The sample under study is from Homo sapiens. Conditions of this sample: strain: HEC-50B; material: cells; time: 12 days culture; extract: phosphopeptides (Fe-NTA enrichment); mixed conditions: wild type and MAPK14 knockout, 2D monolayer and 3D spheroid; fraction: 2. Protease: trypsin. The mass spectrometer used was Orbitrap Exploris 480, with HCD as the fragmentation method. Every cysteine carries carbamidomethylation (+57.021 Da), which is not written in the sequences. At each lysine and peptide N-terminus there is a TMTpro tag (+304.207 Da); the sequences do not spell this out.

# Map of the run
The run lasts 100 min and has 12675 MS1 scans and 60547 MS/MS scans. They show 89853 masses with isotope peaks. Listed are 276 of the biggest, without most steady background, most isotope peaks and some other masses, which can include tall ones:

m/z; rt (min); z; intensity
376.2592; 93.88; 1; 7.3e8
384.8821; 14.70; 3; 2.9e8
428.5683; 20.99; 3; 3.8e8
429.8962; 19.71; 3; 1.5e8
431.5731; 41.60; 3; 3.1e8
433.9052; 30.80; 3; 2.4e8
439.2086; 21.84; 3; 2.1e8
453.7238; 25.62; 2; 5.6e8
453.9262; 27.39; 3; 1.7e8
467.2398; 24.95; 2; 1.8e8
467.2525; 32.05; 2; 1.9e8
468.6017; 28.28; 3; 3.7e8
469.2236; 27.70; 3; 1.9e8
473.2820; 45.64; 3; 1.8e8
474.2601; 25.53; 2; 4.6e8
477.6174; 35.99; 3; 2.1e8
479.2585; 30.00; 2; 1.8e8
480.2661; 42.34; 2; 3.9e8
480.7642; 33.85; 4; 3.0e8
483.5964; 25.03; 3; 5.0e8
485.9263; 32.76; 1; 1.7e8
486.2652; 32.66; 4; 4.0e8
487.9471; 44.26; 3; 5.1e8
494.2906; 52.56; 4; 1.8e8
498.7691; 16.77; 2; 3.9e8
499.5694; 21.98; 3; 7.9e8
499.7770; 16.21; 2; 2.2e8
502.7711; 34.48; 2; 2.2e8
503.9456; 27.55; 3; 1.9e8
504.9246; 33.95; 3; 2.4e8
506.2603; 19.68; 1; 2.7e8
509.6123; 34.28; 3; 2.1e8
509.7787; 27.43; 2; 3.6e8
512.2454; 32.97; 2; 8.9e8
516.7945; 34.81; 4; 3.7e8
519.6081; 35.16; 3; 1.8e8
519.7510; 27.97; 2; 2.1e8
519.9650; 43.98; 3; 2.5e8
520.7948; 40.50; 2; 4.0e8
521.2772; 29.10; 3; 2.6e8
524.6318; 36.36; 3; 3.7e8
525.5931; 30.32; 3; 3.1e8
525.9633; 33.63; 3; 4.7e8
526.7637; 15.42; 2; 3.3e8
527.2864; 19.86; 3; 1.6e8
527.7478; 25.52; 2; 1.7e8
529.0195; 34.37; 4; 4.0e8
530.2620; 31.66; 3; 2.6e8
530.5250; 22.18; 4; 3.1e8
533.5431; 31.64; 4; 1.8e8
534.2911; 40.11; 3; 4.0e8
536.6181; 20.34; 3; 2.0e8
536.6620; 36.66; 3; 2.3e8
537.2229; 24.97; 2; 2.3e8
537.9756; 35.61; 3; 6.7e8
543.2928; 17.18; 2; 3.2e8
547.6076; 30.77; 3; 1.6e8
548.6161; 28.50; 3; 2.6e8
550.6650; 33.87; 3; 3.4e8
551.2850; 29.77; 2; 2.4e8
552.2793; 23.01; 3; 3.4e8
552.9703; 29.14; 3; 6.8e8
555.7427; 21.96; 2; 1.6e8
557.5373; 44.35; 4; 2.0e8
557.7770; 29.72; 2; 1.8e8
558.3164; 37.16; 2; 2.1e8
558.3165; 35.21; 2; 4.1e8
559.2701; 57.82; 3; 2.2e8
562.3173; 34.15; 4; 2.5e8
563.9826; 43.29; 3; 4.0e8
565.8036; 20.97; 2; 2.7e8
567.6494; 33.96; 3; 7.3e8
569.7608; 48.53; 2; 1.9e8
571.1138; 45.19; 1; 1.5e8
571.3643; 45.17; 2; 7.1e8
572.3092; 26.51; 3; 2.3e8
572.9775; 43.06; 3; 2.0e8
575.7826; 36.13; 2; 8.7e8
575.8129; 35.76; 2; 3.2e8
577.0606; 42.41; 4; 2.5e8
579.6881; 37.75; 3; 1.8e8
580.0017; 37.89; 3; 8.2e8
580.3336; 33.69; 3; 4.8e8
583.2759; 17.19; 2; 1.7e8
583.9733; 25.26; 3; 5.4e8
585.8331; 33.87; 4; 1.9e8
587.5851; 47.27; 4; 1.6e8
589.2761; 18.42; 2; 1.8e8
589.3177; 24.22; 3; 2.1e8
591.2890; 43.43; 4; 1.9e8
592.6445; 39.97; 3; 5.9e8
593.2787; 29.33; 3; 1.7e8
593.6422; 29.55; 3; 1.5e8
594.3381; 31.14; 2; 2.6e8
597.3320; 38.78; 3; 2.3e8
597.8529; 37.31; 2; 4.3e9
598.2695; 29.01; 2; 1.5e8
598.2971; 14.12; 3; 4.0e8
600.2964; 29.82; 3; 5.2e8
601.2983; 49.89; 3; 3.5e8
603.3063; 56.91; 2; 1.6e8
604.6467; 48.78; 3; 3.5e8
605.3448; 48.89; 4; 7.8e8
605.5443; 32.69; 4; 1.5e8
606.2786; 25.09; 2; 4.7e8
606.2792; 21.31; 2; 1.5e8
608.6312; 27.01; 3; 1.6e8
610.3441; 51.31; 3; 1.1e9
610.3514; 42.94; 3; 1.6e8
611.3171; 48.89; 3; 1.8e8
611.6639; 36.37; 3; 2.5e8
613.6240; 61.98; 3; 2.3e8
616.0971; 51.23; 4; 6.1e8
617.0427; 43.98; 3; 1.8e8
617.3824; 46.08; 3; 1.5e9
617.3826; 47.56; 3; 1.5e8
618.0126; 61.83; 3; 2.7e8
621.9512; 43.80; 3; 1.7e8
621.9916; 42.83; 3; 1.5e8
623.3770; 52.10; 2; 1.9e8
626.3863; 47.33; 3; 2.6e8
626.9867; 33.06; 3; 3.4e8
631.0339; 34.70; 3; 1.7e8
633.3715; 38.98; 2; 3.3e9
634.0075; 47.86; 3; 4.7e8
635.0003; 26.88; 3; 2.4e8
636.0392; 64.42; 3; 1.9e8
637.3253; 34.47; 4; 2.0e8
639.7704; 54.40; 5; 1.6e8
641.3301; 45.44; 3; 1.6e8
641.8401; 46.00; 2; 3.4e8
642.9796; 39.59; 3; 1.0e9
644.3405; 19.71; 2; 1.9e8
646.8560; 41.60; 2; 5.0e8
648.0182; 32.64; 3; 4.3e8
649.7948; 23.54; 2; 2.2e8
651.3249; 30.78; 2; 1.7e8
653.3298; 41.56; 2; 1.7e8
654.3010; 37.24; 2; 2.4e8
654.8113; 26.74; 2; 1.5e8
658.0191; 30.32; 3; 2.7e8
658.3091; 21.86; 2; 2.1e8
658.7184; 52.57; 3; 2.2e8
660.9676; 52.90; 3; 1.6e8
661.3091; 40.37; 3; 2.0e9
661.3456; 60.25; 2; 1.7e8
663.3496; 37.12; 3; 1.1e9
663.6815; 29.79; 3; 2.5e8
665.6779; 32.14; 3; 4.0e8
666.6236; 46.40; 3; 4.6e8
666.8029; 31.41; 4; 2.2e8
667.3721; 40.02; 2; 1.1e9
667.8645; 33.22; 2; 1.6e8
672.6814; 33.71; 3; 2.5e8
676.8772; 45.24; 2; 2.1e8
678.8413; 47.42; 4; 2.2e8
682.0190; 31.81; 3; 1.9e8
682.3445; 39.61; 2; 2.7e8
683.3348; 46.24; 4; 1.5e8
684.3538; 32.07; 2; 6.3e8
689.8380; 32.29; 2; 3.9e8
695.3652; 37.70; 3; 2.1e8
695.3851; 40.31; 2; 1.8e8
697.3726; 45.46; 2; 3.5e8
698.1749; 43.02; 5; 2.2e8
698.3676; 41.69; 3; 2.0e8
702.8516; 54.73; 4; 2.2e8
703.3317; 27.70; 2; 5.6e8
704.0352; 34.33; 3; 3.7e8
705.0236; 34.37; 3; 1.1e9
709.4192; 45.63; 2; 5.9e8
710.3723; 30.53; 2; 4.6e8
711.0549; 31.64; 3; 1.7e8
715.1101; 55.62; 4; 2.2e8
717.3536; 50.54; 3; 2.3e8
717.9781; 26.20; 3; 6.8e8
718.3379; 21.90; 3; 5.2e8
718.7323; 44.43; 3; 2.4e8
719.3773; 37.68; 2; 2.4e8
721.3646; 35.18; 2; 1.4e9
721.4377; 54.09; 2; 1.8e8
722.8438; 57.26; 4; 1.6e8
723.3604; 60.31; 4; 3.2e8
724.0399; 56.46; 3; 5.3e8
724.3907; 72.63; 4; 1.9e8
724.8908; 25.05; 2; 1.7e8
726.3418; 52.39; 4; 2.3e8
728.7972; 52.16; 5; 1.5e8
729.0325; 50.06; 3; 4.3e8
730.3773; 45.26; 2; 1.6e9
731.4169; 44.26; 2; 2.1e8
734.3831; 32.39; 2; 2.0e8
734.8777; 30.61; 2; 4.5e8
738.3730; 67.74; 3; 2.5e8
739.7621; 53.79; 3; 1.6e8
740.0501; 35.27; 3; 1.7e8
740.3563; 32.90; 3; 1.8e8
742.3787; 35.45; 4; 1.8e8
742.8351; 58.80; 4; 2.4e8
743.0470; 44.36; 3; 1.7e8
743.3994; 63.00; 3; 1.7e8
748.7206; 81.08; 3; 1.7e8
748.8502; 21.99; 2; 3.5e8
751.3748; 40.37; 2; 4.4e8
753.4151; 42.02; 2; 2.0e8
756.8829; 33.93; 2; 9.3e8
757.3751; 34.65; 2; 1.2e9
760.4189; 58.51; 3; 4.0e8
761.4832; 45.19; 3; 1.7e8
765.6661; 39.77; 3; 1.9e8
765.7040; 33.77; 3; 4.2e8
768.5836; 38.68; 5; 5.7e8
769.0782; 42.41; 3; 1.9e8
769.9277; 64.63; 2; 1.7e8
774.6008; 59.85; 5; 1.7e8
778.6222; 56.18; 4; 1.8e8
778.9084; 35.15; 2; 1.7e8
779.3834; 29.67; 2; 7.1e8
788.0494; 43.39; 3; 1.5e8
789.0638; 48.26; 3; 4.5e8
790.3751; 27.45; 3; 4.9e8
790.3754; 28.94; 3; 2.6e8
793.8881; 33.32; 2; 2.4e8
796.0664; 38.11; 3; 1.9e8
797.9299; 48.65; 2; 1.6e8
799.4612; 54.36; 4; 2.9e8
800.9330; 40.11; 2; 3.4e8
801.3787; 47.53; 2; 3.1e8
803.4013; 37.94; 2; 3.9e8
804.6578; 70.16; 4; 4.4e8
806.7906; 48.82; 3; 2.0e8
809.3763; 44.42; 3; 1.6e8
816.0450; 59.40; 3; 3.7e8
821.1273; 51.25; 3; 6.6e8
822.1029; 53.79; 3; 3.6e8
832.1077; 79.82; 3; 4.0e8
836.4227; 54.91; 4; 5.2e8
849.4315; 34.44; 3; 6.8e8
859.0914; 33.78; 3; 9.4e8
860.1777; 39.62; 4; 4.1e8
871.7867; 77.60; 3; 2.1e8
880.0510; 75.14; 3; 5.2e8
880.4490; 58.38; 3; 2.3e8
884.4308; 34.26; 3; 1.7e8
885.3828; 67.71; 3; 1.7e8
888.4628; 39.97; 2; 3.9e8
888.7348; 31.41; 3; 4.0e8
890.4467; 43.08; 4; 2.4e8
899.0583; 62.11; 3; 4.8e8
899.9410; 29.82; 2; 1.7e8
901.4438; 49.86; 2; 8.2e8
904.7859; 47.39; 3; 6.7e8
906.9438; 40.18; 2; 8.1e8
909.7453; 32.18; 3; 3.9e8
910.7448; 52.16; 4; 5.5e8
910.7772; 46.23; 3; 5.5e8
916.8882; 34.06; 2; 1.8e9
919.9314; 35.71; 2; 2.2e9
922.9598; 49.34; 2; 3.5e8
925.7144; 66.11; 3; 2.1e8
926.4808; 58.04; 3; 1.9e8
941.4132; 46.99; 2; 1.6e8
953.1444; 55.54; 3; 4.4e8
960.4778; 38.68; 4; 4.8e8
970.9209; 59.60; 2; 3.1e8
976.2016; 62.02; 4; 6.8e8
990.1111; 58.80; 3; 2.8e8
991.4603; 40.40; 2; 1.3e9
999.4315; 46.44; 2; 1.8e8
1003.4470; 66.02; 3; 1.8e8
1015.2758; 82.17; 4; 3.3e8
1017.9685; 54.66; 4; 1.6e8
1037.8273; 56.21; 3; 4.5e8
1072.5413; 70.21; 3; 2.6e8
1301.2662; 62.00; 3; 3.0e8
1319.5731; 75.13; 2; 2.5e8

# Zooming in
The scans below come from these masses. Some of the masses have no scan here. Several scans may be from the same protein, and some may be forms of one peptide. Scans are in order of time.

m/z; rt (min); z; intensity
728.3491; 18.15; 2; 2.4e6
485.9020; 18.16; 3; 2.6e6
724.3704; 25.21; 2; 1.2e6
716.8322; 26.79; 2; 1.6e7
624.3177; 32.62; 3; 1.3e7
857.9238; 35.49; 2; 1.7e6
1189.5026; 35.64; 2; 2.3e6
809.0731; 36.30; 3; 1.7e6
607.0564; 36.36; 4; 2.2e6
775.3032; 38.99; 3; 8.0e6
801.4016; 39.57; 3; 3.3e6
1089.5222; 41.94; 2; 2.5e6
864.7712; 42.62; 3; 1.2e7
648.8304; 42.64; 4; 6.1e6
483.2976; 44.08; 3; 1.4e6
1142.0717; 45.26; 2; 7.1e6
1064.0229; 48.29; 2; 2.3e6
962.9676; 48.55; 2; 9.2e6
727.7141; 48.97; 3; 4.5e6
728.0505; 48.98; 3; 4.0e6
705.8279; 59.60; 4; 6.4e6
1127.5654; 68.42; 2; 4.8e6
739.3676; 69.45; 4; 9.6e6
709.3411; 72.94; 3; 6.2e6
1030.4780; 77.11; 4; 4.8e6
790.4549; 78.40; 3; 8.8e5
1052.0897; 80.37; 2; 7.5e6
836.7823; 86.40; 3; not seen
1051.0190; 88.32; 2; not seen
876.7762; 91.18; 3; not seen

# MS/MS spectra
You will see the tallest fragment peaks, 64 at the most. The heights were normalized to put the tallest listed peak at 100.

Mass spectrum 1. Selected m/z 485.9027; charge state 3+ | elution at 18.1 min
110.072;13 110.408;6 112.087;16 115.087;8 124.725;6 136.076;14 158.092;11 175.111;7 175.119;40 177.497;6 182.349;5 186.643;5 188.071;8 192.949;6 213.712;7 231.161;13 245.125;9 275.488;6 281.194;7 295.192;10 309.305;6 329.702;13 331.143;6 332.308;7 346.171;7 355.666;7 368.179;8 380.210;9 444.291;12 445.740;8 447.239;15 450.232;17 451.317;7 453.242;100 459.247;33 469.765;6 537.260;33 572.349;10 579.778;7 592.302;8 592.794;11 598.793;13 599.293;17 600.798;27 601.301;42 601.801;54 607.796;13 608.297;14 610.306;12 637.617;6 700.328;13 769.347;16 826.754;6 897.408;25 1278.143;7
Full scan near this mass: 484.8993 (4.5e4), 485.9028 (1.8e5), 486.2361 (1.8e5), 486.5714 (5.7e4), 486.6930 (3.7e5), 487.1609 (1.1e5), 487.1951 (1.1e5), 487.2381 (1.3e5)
Candidates, best first:
#1 RQS(+79.97)YSSTSR, probability 0.99
Fragment assignments: 112.087 is imm R-NH3, 136.076 is imm Y, 158.092 is y1-NH3, 175.119 is y1, 231.161 is b1 2+, 245.125 is y2-NH3, 295.192 is b2 2+, 329.702 is b3-H3PO4 2+, 346.171 is y3-NH3, 450.232 is y4, 453.242 is parent-H3PO4 3+, 537.260 is y5, 572.349 is b2-NH3, 592.302 is b8-H3PO4 2+, 700.328 is y6, 769.347 is y7-H3PO4, 897.408 is y8-H3PO4

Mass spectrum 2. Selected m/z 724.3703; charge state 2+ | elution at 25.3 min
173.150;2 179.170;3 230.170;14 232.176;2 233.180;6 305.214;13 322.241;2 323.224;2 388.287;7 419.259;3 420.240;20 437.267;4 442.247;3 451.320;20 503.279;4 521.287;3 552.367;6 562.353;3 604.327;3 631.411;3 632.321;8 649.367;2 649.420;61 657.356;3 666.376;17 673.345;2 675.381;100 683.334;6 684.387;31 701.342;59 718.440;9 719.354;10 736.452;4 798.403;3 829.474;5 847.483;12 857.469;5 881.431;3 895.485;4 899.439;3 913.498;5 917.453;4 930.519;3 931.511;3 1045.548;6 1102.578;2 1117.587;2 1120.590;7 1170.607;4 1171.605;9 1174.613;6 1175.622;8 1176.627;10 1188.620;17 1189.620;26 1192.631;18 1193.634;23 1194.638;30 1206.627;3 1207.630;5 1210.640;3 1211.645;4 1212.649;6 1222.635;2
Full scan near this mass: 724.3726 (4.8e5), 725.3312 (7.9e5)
Candidates, best first:
#1 DPDPS(+79.97)TK, probability 0.85
Fragment assignments: 305.214 is cleaved tag, 420.240 is b1, 451.320 is y1, 552.367 is y2, 604.327 is a3, 632.321 is b3, 675.381 is parent-H3PO4 2+, 718.440 is y4-H3PO4, 798.403 is y4-H2O, 899.439 is b6-H3PO4, 930.519 is y6-H3PO4

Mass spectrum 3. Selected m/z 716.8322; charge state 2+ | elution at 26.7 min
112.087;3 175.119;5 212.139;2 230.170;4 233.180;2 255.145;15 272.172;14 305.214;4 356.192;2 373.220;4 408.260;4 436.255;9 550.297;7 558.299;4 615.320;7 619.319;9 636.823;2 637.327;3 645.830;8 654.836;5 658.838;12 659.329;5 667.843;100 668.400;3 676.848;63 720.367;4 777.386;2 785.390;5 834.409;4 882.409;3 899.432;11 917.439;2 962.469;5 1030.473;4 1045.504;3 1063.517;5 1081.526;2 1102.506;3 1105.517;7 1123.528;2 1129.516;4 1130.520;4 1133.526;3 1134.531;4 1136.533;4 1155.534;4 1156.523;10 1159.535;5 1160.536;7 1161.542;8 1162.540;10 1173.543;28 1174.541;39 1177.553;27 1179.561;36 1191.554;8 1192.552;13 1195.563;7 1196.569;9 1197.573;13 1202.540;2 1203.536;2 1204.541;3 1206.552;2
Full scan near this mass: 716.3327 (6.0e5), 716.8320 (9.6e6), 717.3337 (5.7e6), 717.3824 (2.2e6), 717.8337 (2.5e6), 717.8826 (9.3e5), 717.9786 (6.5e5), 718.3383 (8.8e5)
Candidates, best first:
#1 MNST(+79.97)GGQTPR, probability 0.75
#2 MNS(+79.97)TGGQTPR, probability 0.25
Same sequence; the site is what is uncertain.
Fragment assignments, taking the likeliest candidate: 112.087 is imm R-NH3, 175.119 is y1, 255.145 is y2-NH3, 272.172 is y2, 305.214 is cleaved tag, 356.192 is y3-NH3, 373.220 is y3, 408.260 is a1, 436.255 is b1, 550.297 is b2, 558.299 is y5, 615.320 is y6, 619.319 is b3-H2O, 637.327 is b3, 667.843 is parent-H3PO4 2+, 720.367 is b4-H3PO4, 777.386 is b5-H3PO4, 785.390 is y8-H3PO4, 834.409 is b6-H3PO4, 899.432 is y9-H3PO4, 962.469 is b7-H3PO4, 1063.517 is b8-H3PO4

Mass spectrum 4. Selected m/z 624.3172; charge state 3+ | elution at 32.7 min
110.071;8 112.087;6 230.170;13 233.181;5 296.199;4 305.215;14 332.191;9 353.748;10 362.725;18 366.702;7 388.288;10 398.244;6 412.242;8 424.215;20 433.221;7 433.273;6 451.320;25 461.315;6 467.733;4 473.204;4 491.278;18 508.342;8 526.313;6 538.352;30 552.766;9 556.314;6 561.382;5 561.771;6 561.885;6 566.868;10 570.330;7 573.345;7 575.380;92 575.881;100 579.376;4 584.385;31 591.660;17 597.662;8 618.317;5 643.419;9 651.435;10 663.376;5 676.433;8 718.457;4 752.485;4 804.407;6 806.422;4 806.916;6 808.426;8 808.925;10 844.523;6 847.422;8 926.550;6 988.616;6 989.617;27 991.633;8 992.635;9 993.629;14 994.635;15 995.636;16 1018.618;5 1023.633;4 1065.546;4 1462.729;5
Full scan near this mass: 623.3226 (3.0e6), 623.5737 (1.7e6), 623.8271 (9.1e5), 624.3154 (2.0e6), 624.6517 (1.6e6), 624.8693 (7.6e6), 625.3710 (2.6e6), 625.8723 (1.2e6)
Candidates, best first:
#1 RSDS(+79.97)DSSTLSK, probability 0.99
Fragment assignments: 112.087 is imm R-NH3, 305.215 is cleaved tag, 332.191 is b3 2+, 366.702 is b4-H3PO4 2+, 424.215 is b5-H3PO4 2+, 451.320 is y1, 461.315 is b1, 467.733 is b6-H3PO4 2+, 473.204 is b5 2+, 538.352 is y2, 561.771 is b8-H3PO4 2+, 591.660 is parent-H3PO4 3+, 618.317 is parent-H2O 3+, 651.435 is y3, 663.376 is b3, 752.485 is y4, 847.422 is b5-H3PO4, 926.550 is y6

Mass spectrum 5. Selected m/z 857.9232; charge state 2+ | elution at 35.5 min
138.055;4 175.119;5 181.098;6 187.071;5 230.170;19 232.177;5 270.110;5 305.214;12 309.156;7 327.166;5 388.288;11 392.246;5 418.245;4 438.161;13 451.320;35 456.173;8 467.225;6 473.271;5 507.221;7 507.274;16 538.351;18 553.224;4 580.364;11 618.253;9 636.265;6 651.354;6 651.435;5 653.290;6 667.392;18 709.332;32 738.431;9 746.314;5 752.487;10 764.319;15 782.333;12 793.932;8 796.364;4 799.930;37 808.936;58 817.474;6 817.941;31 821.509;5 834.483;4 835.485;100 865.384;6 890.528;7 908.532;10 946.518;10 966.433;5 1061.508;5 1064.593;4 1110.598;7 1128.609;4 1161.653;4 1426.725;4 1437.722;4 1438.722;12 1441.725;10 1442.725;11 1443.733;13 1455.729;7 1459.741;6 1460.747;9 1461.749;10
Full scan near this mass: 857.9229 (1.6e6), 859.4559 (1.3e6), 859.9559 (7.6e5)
Relative to scan 4, this peptide measures about 156.10 Da lighter. Recurring here: that scan's y1, y2, y3 and y4. Moved by the same mass: that scan's b3 to 507.274 (b2 here).
Candidates, best first:
#1 SDSDSS(+79.97)TLSK, probability 0.90
Fragment assignments: 305.214 is cleaved tag, 392.246 is b1, 451.320 is y1, 507.274 is b2, 538.351 is y2, 651.435 is y3, 709.332 is b4, 752.487 is y4, 796.364 is b5, 808.936 is parent-H3PO4 2+, 821.509 is y5-H3PO4, 865.384 is b6-H3PO4, 908.532 is y6-H3PO4, 966.433 is b7-H3PO4, 1110.598 is y8-H3PO4

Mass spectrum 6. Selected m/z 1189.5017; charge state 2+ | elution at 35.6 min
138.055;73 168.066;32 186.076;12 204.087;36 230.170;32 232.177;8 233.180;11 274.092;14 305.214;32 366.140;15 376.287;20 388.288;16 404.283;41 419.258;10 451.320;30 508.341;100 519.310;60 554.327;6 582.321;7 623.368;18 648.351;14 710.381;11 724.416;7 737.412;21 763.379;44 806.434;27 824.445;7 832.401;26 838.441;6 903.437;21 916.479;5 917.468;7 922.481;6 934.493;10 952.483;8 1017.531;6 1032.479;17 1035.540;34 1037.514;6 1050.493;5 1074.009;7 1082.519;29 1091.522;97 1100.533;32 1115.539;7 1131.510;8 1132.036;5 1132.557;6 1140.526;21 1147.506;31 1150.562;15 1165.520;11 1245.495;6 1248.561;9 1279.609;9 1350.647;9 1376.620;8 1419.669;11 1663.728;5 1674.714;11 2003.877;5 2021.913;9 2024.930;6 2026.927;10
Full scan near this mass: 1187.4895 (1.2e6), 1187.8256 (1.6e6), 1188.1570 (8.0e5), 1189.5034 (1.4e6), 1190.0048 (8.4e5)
Candidates, best first:
#1 VDEDS(+79.97)AEDTQS(+79.97)NDGK, probability 0.70
#2 VDEDS(+79.97)AEDT(+79.97)QSNDGK, probability 0.30
Same sequence; the site is what is uncertain.
Fragment assignments, taking the likeliest candidate: 305.214 is cleaved tag, 376.287 is a1, 404.283 is b1, 451.320 is y1, 508.341 is y2, 519.310 is b2, 623.368 is y3, 648.351 is b3, 737.412 is y4, 763.379 is b4, 806.434 is y5-H3PO4, 832.401 is b5-H3PO4, 903.437 is b6-H3PO4, 934.493 is y6-H3PO4, 1035.540 is y7-H3PO4, 1147.506 is b8-H3PO4, 1150.562 is y8-H3PO4, 1245.495 is b8, 1279.609 is y9-H3PO4, 1350.647 is y10-H3PO4, 1376.620 is b10-H3PO4

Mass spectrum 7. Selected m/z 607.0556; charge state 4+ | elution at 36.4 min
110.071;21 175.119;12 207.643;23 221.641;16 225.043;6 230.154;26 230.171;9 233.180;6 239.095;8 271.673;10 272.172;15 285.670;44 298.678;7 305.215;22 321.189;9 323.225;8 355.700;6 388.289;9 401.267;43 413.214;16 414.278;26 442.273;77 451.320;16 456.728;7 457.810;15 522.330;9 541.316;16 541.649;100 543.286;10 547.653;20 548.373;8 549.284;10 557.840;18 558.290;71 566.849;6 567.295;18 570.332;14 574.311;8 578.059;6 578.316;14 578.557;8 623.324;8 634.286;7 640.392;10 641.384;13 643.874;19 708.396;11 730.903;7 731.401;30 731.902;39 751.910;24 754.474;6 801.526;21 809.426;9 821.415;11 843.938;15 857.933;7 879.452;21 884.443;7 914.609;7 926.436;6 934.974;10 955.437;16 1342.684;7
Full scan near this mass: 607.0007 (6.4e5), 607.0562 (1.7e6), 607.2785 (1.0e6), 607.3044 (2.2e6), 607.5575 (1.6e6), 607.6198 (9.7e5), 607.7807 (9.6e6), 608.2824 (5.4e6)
Candidates, best first:
#1 HQAS(+79.97)DSENEELPKPR, probability 0.99
Fragment assignments: 110.071 is imm H, 175.119 is y1, 221.641 is b1 2+, 272.172 is y2, 285.670 is b2 2+, 305.215 is cleaved tag, 321.189 is b3 2+, 355.700 is b4-H3PO4 2+, 401.267 is y4 2+, 413.214 is b5-H3PO4 2+, 414.278 is a1, 442.273 is b1, 456.728 is b6-H3PO4 2+, 457.810 is y5 2+, 522.330 is y6 2+, 570.332 is b2, 643.874 is y8 2+, 708.396 is y9 2+, 751.910 is y10 2+, 801.526 is y4, 809.426 is y11 2+, 843.938 is y12-H3PO4 2+, 879.452 is y13-H3PO4 2+, 914.609 is y5

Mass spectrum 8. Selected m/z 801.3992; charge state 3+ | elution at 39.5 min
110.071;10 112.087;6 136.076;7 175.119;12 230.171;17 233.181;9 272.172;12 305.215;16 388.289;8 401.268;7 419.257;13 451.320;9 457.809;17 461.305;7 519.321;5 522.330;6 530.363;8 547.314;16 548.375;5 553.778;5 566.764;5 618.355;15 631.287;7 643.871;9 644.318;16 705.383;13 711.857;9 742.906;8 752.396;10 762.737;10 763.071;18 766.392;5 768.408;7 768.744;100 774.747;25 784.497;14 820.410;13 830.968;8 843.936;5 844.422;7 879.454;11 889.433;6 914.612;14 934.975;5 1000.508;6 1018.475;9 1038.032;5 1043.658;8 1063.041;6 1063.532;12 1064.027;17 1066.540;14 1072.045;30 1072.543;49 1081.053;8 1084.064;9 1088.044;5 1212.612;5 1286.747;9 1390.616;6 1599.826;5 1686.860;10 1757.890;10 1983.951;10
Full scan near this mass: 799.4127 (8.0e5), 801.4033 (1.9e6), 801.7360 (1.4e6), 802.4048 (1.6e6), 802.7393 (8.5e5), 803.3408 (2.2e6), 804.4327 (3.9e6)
Candidates, best first:
#1 NQASDS(+79.97)ENEELPKPR, probability 0.99
Fragment assignments: 112.087 is imm R-NH3, 175.119 is y1, 272.172 is y2, 305.215 is cleaved tag, 401.268 is y4 2+, 419.257 is b1, 457.809 is y5 2+, 519.321 is a2, 522.330 is y6 2+, 530.363 is PK internal, 547.314 is b2, 618.355 is b3, 643.871 is y8 2+, 705.383 is b4, 742.906 is y10-H3PO4 2+, 768.744 is parent-H3PO4 3+, 784.497 is y4-NH3, 820.410 is b5, 843.936 is y12-H3PO4 2+, 879.454 is y13-H3PO4 2+, 889.433 is b6-H3PO4, 914.612 is y5, 1018.475 is b7-H3PO4, 1043.658 is y6, 1286.747 is y8, 1390.616 is b10-H3PO4, 1599.826 is y11-H3PO4, 1686.860 is y12-H3PO4, 1757.890 is y13-H3PO4, 1983.951 is y14

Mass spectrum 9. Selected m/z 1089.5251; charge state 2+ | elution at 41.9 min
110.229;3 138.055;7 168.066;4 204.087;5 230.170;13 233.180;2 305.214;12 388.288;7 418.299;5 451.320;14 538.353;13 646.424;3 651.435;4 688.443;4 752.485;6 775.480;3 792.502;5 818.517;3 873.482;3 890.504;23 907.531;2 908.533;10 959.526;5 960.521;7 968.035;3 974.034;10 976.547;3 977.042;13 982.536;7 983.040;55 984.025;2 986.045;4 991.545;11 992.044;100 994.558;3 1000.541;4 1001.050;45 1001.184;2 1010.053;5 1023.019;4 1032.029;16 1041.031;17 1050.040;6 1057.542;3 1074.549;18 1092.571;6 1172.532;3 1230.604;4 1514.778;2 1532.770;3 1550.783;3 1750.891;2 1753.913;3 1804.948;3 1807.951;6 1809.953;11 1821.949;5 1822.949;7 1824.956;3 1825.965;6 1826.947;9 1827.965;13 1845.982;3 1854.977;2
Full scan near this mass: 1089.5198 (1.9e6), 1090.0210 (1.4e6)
Relative to scan 4, the neutral mass is about 307.11 Da heavier. Recurring here: scan 4's y1, y2, y3 and y4.
Candidates, best first:
#1 LNRSDS(+79.97)DSS(+79.97)TLSK, probability 0.60
#2 LNRSDS(+79.97)DS(+79.97)STLSK, probability 0.35
Same sequence; the site is what is uncertain.
Fragment assignments, taking the likeliest candidate: 305.214 is cleaved tag, 418.299 is b1, 451.320 is y1, 538.353 is y2, 651.435 is y3, 688.443 is b3, 752.485 is y4, 775.480 is b4, 873.482 is b5-NH3, 890.504 is b5, 908.533 is y6-H3PO4, 959.526 is b6-H3PO4, 1074.549 is b7-H3PO4, 1172.532 is b7

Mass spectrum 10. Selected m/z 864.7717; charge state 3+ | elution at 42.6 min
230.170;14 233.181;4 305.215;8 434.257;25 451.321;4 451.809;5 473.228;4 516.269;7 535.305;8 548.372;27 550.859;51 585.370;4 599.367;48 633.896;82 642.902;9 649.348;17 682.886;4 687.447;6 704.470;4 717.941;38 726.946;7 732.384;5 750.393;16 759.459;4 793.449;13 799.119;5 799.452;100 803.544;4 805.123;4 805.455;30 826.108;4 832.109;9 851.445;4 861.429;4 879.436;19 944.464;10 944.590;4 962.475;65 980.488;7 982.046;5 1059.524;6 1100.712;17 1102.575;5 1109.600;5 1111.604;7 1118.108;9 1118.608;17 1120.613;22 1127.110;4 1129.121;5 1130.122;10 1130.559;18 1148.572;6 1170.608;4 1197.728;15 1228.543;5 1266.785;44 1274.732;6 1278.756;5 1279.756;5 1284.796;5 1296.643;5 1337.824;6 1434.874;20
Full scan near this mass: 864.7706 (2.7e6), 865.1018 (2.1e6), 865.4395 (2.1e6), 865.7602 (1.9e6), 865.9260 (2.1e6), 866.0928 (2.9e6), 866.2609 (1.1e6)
Candidates, best first:
#1 ETNTET(+79.97)PAPS(+79.97)PTVVRPK, probability 0.99
Fragment assignments: 305.215 is cleaved tag, 434.257 is b1, 451.321 is y1, 451.809 is y5 2+, 535.305 is b2, 548.372 is y2, 550.859 is y7 2+, 585.370 is y8-H3PO4 2+, 633.896 is y9-H3PO4 2+, 649.348 is b3, 682.886 is y9 2+, 687.447 is y3-NH3, 704.470 is y3, 717.941 is y11-H3PO4 2+, 732.384 is b4-H2O, 750.393 is b4, 803.544 is y4, 832.109 is parent-H3PO4 3+, 851.445 is a5, 861.429 is b5-H2O, 879.436 is b5, 962.475 is b6-H3PO4, 1059.524 is b7-H3PO4, 1100.712 is y7, 1130.559 is b8-H3PO4, 1228.543 is b8, 1266.785 is y9-H3PO4, 1337.824 is y10-H3PO4, 1434.874 is y11-H3PO4

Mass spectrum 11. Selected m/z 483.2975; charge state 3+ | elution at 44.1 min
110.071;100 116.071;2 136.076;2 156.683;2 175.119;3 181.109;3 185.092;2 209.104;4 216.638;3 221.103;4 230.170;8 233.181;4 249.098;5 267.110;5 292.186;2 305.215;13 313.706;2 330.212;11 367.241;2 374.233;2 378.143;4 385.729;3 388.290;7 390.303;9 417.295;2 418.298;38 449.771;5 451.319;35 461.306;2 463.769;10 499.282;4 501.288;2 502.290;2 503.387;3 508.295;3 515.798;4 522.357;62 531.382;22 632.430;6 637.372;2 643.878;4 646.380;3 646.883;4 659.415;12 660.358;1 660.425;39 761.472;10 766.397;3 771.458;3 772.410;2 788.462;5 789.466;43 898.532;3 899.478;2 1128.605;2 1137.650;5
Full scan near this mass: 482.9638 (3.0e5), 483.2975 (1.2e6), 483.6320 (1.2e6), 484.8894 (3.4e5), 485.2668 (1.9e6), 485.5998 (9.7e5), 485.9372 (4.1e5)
Candidates, best first:
#1 LLEEHAK, probability 0.99
Fragment assignments: 110.071 is imm H, 181.109 is HA-CO internal, 209.104 is HA internal, 249.098 is EH-H2O internal, 267.110 is EH internal, 305.215 is cleaved tag, 330.212 is y3 2+, 385.729 is y4-H2O 2+, 390.303 is a1, 418.298 is b1, 451.319 is y1, 463.769 is b5 2+, 499.282 is b6 2+, 503.387 is a2, 515.798 is y6 2+, 522.357 is y2, 531.382 is b2, 632.430 is a3, 659.415 is y3, 660.425 is b3, 761.472 is a4, 771.458 is b4-H2O, 788.462 is y4, 789.466 is b4

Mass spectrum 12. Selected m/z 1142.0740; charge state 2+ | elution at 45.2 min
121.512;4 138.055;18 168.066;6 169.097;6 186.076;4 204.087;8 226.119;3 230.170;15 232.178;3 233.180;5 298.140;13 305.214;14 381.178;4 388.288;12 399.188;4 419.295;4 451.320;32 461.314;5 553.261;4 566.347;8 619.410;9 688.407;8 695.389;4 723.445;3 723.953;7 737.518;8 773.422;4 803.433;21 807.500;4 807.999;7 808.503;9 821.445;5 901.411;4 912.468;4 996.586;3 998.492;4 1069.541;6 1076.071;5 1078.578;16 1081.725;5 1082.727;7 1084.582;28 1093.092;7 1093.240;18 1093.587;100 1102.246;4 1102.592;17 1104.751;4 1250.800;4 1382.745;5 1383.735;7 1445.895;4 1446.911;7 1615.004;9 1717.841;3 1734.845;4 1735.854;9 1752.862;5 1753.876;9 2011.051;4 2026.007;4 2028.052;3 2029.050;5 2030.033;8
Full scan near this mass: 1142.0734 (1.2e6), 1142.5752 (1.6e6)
Candidates, best first:
#1 RASS(+79.97)DLSIASSEEDK, probability 0.55
#2 RAS(+79.97)SDLSIASSEEDK, probability 0.35
#3 RASSDLS(+79.97)IASSEEDK, probability 0.05
Same sequence; the site is what is uncertain.
Fragment assignments, taking the likeliest candidate: 305.214 is cleaved tag, 451.320 is y1, 461.314 is b1, 566.347 is y2, 688.407 is b4-H3PO4, 695.389 is y3, 803.433 is b5-H3PO4, 901.411 is b5, 998.492 is y6, 1069.541 is y7, 1093.092 is parent-H3PO4 2+, 1382.745 is y10, 1734.845 is b14-H3PO4

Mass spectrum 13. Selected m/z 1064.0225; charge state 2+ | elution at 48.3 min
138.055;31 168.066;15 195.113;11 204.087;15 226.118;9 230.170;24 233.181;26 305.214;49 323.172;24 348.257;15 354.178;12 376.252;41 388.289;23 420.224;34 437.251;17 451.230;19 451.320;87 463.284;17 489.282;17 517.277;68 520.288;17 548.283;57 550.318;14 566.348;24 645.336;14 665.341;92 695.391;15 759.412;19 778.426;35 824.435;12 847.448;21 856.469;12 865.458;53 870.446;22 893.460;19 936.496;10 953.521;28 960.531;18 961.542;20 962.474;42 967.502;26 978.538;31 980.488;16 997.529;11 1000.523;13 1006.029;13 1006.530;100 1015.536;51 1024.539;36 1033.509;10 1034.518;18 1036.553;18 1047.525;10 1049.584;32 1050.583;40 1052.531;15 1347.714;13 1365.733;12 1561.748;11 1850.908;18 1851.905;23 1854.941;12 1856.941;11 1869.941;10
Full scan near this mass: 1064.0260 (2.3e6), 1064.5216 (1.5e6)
Candidates, best first:
#1 ASSDLSIASS(+79.97)EEDK, probability 0.80
#2 ASSDLSIAS(+79.97)SEEDK, probability 0.20
Same sequence; the site is what is uncertain.
Fragment assignments, taking the likeliest candidate: 305.214 is cleaved tag, 348.257 is a1, 376.252 is b1, 451.320 is y1, 463.284 is b2, 550.318 is b3, 566.348 is y2, 665.341 is b4, 695.391 is y3, 778.426 is b5, 824.435 is y4, 847.448 is b6-H2O, 865.458 is b6, 893.460 is y5-H3PO4, 960.531 is b7-H2O, 961.542 is b7-H2O iso1, 978.538 is b7, 980.488 is y6-H3PO4, 1049.584 is b8, 1050.583 is b8 iso1

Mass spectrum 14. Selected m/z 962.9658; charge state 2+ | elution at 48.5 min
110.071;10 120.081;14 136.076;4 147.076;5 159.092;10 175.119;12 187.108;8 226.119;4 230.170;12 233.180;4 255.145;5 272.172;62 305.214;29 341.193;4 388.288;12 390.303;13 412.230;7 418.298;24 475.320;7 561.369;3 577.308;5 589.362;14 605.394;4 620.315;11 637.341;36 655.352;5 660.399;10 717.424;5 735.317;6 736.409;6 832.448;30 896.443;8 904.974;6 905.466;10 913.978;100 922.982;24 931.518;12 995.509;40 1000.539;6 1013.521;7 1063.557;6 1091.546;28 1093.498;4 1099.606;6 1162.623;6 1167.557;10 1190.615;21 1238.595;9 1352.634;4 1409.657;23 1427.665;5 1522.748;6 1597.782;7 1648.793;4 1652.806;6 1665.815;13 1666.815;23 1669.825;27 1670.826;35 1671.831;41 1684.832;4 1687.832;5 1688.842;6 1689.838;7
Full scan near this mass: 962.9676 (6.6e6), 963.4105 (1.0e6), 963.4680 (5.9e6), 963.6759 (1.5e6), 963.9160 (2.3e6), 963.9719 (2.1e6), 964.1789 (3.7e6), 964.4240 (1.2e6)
Candidates, best first:
#1 LGNAGDVCVPQAS(+79.97)PR, probability 0.99
Fragment assignments: 175.119 is y1, 226.119 is PQ internal, 255.145 is y2-NH3, 272.172 is y2, 305.214 is cleaved tag, 341.193 is y3-H3PO4, 390.303 is a1, 412.230 is y4-H3PO4, 418.298 is b1, 475.320 is b2, 561.369 is a3, 589.362 is b3, 637.341 is y6-H3PO4, 660.399 is b4, 717.424 is b5, 735.317 is y6, 736.409 is y7-H3PO4, 832.448 is b6, 896.443 is y8-H3PO4, 913.978 is parent-H3PO4 2+, 931.518 is b7, 995.509 is y9-H3PO4, 1063.557 is a8, 1091.546 is b8, 1162.623 is a9, 1167.557 is y11-H3PO4, 1190.615 is b9, 1238.595 is y12-H3PO4, 1352.634 is y13-H3PO4, 1409.657 is y14-H3PO4

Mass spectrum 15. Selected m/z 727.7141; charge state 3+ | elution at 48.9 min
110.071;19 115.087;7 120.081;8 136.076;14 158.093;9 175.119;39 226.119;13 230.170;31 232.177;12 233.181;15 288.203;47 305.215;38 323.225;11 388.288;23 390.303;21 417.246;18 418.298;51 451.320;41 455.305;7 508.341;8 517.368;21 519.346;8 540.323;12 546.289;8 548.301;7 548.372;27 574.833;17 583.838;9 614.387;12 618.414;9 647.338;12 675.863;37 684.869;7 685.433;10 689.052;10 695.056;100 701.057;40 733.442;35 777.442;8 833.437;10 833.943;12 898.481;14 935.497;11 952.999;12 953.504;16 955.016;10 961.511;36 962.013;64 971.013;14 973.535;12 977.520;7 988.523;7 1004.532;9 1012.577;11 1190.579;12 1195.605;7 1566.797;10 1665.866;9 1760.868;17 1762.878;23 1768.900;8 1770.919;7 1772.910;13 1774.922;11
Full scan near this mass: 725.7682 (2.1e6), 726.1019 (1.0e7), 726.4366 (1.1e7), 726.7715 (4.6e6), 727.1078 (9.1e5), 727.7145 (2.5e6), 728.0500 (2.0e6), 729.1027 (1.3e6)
Candidates, best first:
#1 IVTDSDS(+79.97)KTEELR, probability 0.95
Fragment assignments: 158.093 is y1-NH3, 175.119 is y1, 288.203 is y2, 305.215 is cleaved tag, 390.303 is a1, 417.246 is y3, 418.298 is b1, 517.368 is b2, 540.323 is y6 2+, 546.289 is y4, 574.833 is y7-H3PO4 2+, 618.414 is b3, 647.338 is y5, 675.863 is y9-H3PO4 2+, 695.056 is parent-H3PO4 3+, 733.442 is b4, 833.437 is y12-H3PO4 2+, 833.943 is y12-H3PO4 2+ iso1, 898.481 is b11-H3PO4 2+, 935.497 is b6, 955.016 is b12-H3PO4 2+, 1566.797 is y11-H3PO4, 1665.866 is y12-H3PO4

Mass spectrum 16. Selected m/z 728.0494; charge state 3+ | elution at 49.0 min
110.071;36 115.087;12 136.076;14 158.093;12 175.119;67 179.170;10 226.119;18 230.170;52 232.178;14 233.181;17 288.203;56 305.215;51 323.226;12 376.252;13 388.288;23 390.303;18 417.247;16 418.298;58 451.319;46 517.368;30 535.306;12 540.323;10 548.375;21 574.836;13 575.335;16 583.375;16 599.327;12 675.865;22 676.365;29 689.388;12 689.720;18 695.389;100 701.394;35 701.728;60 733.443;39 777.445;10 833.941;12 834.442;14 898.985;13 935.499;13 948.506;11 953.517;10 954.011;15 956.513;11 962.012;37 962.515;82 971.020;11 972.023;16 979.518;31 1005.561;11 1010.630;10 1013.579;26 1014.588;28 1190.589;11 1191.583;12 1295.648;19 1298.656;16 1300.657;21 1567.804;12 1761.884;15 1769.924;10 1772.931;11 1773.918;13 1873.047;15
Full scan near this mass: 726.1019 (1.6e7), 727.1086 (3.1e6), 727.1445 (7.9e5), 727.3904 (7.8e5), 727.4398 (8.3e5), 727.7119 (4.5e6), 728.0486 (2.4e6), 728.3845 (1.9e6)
Candidates, best first:
#1 IVTDSDS(+79.97)KTEELR at M+1, probability 0.95
Fragment assignments: 158.093 is y1-NH3, 175.119 is y1, 288.203 is y2, 305.215 is cleaved tag, 390.303 is a1, 417.247 is y3, 418.298 is b1, 517.368 is b2, 540.323 is y6 2+, 574.836 is y7-H3PO4 2+, 575.335 is y7-H3PO4 2+ iso1, 675.865 is y9-H3PO4 2+, 676.365 is y9-H3PO4 2+ iso1, 733.443 is b4, 935.499 is b6

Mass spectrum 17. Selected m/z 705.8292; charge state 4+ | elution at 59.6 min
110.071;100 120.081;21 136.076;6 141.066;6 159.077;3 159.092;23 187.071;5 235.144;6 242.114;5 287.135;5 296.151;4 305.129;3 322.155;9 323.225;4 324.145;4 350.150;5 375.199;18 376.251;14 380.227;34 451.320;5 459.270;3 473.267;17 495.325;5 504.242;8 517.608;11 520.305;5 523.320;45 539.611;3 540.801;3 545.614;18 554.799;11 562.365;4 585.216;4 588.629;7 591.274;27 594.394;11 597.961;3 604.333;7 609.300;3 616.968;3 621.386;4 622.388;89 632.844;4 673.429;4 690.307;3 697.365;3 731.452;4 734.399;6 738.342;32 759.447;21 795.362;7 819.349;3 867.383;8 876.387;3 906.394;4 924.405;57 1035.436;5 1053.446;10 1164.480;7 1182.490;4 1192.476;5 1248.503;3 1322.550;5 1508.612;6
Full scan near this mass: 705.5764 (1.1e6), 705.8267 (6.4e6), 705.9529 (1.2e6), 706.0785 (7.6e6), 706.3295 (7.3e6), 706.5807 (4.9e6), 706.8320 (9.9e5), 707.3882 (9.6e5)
Candidates, best first:
#1 WAFVHWYVGEGMEEGEFSEAR, probability 0.90
Fragment assignments: 110.071 is imm H, 120.081 is imm F, 136.076 is imm Y, 159.077 is GE-CO internal, 159.092 is imm W, 187.071 is GE internal, 296.151 is y5-H2O 2+, 322.155 is WY-CO internal, 324.145 is HW internal, 350.150 is WY internal, 375.199 is y3, 473.267 is b5 2+, 609.300 is y5, 738.342 is y6, 795.362 is y7, 906.394 is y8-H2O, 924.405 is y8, 1035.436 is y9-H2O, 1053.446 is y9

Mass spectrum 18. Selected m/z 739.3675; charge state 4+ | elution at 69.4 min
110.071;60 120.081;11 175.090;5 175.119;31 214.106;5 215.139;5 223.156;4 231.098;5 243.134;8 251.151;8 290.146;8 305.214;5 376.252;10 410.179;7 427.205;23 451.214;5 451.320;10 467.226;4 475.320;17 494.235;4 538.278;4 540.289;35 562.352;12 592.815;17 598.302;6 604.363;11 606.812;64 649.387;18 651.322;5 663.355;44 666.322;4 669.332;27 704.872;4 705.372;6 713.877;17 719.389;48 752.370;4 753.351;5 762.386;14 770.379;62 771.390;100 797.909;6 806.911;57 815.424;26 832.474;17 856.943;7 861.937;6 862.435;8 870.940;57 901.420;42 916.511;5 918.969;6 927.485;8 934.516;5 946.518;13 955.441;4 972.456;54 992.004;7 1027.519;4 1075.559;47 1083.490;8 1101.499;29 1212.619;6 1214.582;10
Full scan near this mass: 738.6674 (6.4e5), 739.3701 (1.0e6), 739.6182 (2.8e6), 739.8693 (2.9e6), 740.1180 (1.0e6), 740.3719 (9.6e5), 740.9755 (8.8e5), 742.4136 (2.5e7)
Candidates, best first:
#1 AVEDINEHITDAQLEAMTELHDR, probability 0.99
Fragment assignments: 110.071 is imm H, 175.119 is y1, 214.106 is y3 2+, 215.139 is IT internal, 223.156 is HI-CO internal, 231.098 is TE internal, 243.134 is LE internal, 251.151 is HI internal, 290.146 is y2, 305.214 is cleaved tag, 376.252 is b1, 410.179 is y3-NH3, 427.205 is y3, 451.214 is y7 2+, 467.226 is HITD internal, 475.320 is b2, 494.235 is INEH internal, 540.289 is y4, 598.302 is b8-NH3 2+, 604.363 is b3, 606.812 is b8 2+, 651.322 is y5-H2O, 663.355 is b9 2+, 669.332 is y5, 704.872 is b10-H2O 2+, 705.372 is b10-NH3 2+, 713.877 is b10 2+, 719.389 is b4, 752.370 is y6-H2O, 753.351 is y6-NH3, 762.386 is b11-H2O 2+, 770.379 is y6, 771.390 is b11 2+, 797.909 is b12-H2O 2+, 806.911 is b12 2+, 832.474 is b5, 861.937 is b13-H2O 2+, 862.435 is b13-NH3 2+, 870.940 is b13 2+, 901.420 is y7, 918.969 is b14-NH3 2+, 927.485 is b14 2+, 946.518 is b6, 972.456 is y8, 992.004 is b15 2+, 1027.519 is b16 2+, 1075.559 is b7, 1083.490 is y9-H2O, 1101.499 is y9, 1212.619 is b8, 1214.582 is y10

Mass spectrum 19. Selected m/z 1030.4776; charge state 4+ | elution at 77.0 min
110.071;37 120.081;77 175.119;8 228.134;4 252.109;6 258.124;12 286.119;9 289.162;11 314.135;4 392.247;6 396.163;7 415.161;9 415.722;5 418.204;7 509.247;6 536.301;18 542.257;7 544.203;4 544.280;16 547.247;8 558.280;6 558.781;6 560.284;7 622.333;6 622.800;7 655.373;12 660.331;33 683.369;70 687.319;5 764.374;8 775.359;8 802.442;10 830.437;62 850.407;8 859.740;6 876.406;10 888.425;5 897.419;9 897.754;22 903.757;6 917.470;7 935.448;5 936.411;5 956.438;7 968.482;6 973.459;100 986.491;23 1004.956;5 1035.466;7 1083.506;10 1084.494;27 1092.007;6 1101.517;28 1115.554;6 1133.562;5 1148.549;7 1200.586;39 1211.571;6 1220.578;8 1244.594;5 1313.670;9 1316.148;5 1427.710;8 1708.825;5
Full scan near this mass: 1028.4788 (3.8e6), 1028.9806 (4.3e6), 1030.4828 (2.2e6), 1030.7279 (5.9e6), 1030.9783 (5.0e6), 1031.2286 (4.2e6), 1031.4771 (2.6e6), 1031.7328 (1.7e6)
Candidates, best first:
#1 SSGFFSS(+79.97)FEESDIENHLISGHNIVQPTDIEENR, probability 0.70
#2 SSGFFSSFEES(+79.97)DIENHLISGHNIVQPTDIEENR, probability 0.25
Same sequence; the site is what is uncertain.
Fragment assignments, taking the likeliest candidate: 110.071 is imm H, 120.081 is imm F, 175.119 is y1, 228.134 is NI internal, 252.109 is NH internal, 289.162 is y2, 314.135 is PTD internal, 392.247 is b1, 396.163 is SGHN internal, 418.204 is y3, 536.301 is b3, 542.257 is y9-H2O 2+, 547.247 is y4, 655.373 is a4, 660.331 is y5, 683.369 is b4, 775.359 is y6, 802.442 is a5, 830.437 is b5, 876.406 is y7, 917.470 is b6, 956.438 is y8-NH3, 973.459 is y8, 986.491 is b7-H3PO4, 1083.506 is y9-H2O, 1084.494 is y9-NH3, 1101.517 is y9, 1133.562 is b8-H3PO4, 1200.586 is y10, 1313.670 is y11, 1427.710 is y12, 1708.825 is y15

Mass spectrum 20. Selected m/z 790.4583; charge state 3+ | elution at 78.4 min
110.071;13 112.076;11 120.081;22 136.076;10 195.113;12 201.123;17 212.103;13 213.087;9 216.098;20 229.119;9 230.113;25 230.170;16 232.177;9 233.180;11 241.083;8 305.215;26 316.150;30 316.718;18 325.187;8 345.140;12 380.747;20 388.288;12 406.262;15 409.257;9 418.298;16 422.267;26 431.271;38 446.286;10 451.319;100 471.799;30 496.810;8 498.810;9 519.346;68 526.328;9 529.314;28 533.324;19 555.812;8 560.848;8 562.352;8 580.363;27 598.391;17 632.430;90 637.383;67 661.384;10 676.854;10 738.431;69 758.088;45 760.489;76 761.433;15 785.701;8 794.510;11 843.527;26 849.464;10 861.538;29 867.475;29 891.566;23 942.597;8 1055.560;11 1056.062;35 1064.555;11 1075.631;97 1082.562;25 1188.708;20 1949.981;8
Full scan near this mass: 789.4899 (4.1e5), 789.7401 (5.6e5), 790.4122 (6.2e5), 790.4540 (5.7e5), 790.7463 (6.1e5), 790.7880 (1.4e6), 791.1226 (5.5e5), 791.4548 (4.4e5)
Candidates, best first:
#1 TILQTVDLVSQETGEK, probability 0.90
Fragment assignments: 201.123 is TV internal, 212.103 is QT-H2O internal, 216.098 is SQ internal, 229.119 is DL internal, 230.113 is QT internal, 305.215 is cleaved tag, 316.150 is TVD internal, 345.140 is SQE internal, 406.262 is b1, 451.319 is y1, 519.346 is b2, 562.352 is y2-H2O, 580.363 is y2, 632.430 is b3, 637.383 is y3, 738.431 is y4, 760.489 is b4, 843.527 is b5-H2O, 849.464 is y5-H2O, 861.538 is b5, 867.475 is y5, 942.597 is b6-H2O, 1064.555 is y7-H2O, 1075.631 is b7, 1082.562 is y7, 1188.708 is b8

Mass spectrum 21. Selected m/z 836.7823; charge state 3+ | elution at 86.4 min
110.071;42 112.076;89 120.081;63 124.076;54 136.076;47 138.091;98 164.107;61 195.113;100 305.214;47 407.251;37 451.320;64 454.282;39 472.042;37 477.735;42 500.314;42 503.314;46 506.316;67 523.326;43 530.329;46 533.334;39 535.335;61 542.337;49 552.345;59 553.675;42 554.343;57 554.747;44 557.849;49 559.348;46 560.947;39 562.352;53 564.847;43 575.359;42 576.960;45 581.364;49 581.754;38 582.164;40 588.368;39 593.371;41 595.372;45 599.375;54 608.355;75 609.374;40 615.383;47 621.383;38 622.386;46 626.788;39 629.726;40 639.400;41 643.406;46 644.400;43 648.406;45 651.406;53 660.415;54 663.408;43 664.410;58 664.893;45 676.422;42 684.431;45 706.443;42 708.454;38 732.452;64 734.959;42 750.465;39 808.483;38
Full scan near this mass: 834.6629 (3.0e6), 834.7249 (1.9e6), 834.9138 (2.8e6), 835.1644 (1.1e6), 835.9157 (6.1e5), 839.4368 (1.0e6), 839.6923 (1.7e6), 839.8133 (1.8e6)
Candidates, best first: none found

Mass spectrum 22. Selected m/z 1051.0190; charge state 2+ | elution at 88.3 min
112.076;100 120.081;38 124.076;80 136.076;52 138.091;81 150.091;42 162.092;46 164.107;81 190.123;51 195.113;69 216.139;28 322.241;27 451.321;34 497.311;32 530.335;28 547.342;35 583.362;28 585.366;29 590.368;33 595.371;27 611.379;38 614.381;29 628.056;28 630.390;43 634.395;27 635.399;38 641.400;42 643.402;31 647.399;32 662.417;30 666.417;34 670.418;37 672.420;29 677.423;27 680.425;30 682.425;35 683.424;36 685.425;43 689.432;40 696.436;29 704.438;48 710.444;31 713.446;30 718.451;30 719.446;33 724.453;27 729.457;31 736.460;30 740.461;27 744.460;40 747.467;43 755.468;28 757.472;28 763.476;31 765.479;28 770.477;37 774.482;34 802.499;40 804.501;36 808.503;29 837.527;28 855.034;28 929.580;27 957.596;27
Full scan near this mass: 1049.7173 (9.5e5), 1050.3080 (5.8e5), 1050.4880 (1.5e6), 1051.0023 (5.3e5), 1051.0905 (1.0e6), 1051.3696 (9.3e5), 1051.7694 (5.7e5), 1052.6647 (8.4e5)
Candidates, best first: no peptide assigned

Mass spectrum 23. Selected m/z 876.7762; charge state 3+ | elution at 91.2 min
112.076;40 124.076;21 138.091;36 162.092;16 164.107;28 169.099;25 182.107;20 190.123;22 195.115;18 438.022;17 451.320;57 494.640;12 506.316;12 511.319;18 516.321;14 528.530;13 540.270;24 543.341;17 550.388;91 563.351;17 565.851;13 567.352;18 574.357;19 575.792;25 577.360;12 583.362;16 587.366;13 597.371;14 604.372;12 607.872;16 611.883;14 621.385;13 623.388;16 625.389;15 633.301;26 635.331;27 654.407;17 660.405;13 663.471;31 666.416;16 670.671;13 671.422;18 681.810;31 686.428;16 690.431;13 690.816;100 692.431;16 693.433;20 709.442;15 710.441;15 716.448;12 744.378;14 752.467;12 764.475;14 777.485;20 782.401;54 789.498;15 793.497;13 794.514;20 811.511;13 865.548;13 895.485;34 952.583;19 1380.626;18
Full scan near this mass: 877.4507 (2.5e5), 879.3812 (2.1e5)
Candidates, best first:
#1 DGGTFIS(+79.97)DADDVVSAMIVK, probability 0.99
Fragment assignments: 451.320 is y1, 550.388 is y2, 567.352 is y8-NH3 2+, 635.331 is b4, 663.471 is y3, 777.485 is y4-NH3, 782.401 is b5, 794.514 is y4, 865.548 is y5, 895.485 is b6, 952.583 is y6, 1380.626 is b11-H3PO4

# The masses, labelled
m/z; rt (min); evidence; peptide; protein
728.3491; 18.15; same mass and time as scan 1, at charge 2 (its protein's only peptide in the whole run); RQS(+79.97)YSSTSR; RORA (rests on one peptide)
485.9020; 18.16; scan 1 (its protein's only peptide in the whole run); RQS(+79.97)YSSTSR; RORA (rests on one peptide)
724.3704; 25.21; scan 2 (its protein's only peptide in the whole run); DPDPS(+79.97)TK; UNC79 (rests on one peptide)
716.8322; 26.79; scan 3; MNST(+79.97)GGQTPR (site uncertain); IWS1
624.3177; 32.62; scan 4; RSDS(+79.97)DSSTLSK; WWC1
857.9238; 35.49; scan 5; SDSDSS(+79.97)TLSK; WWC1
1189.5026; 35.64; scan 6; VDEDS(+79.97)AEDTQS(+79.97)NDGK (site uncertain); SLK
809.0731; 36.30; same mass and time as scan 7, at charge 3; HQAS(+79.97)DSENEELPKPR; IWS1
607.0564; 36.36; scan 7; HQAS(+79.97)DSENEELPKPR; IWS1
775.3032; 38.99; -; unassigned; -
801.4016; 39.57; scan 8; NQASDS(+79.97)ENEELPKPR; IWS1
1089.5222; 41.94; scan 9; LNRSDS(+79.97)DSS(+79.97)TLSK (site uncertain); WWC1
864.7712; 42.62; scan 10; ETNTET(+79.97)PAPS(+79.97)PTVVRPK; WWC1
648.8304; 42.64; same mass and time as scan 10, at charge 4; ETNTET(+79.97)PAPS(+79.97)PTVVRPK; WWC1
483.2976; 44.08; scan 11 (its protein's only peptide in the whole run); LLEEHAK; BCAP31 (rests on one peptide)
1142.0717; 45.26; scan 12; RASS(+79.97)DLSIASSEEDK (site uncertain); SLK
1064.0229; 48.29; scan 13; ASSDLSIASS(+79.97)EEDK (site uncertain); SLK
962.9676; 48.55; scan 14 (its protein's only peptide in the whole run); LGNAGDVCVPQAS(+79.97)PR; CCDC8 (rests on one peptide)
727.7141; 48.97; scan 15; IVTDSDS(+79.97)KTEELR; SLK
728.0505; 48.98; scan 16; IVTDSDS(+79.97)KTEELR at M+1; SLK
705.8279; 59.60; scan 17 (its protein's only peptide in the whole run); WAFVHWYVGEGMEEGEFSEAR; TUBA3E (rests on one peptide)
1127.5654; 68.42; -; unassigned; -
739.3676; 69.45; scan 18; AVEDINEHITDAQLEAMTELHDR; SLK
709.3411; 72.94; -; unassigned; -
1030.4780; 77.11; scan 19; SSGFFSS(+79.97)FEESDIENHLISGHNIVQPTDIEENR (site uncertain); TBC1D1
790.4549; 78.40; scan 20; TILQTVDLVSQETGEK; SLK
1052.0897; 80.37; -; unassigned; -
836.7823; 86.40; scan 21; unassigned; -
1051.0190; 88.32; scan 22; unassigned; -
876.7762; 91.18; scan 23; DGGTFIS(+79.97)DADDVVSAMIVK; IWS1

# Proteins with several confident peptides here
- Scans 3, 7, 8 and 23: 4 peptides of Protein IWS1 homolog (IWS1, Q96ST2). These scans cover residues 232-246, 284-298, 548-566 and 718-727 of its 819 residues.
- Scans 4, 5, 9 and 10: 4 peptides of Protein KIBRA (WWC1, Q8IX03). These scans cover residues 890-906 and 942-954 of its 1113 residues.
- Scans 6, 12, 13, 15, 16, 18 and 20: 6 peptides of STE20-like serine/threonine-protein kinase (SLK, Q9H2G2). These scans cover residues 338-352, 393-415, 494-509, 561-575 and 812-824 of its 1235 residues.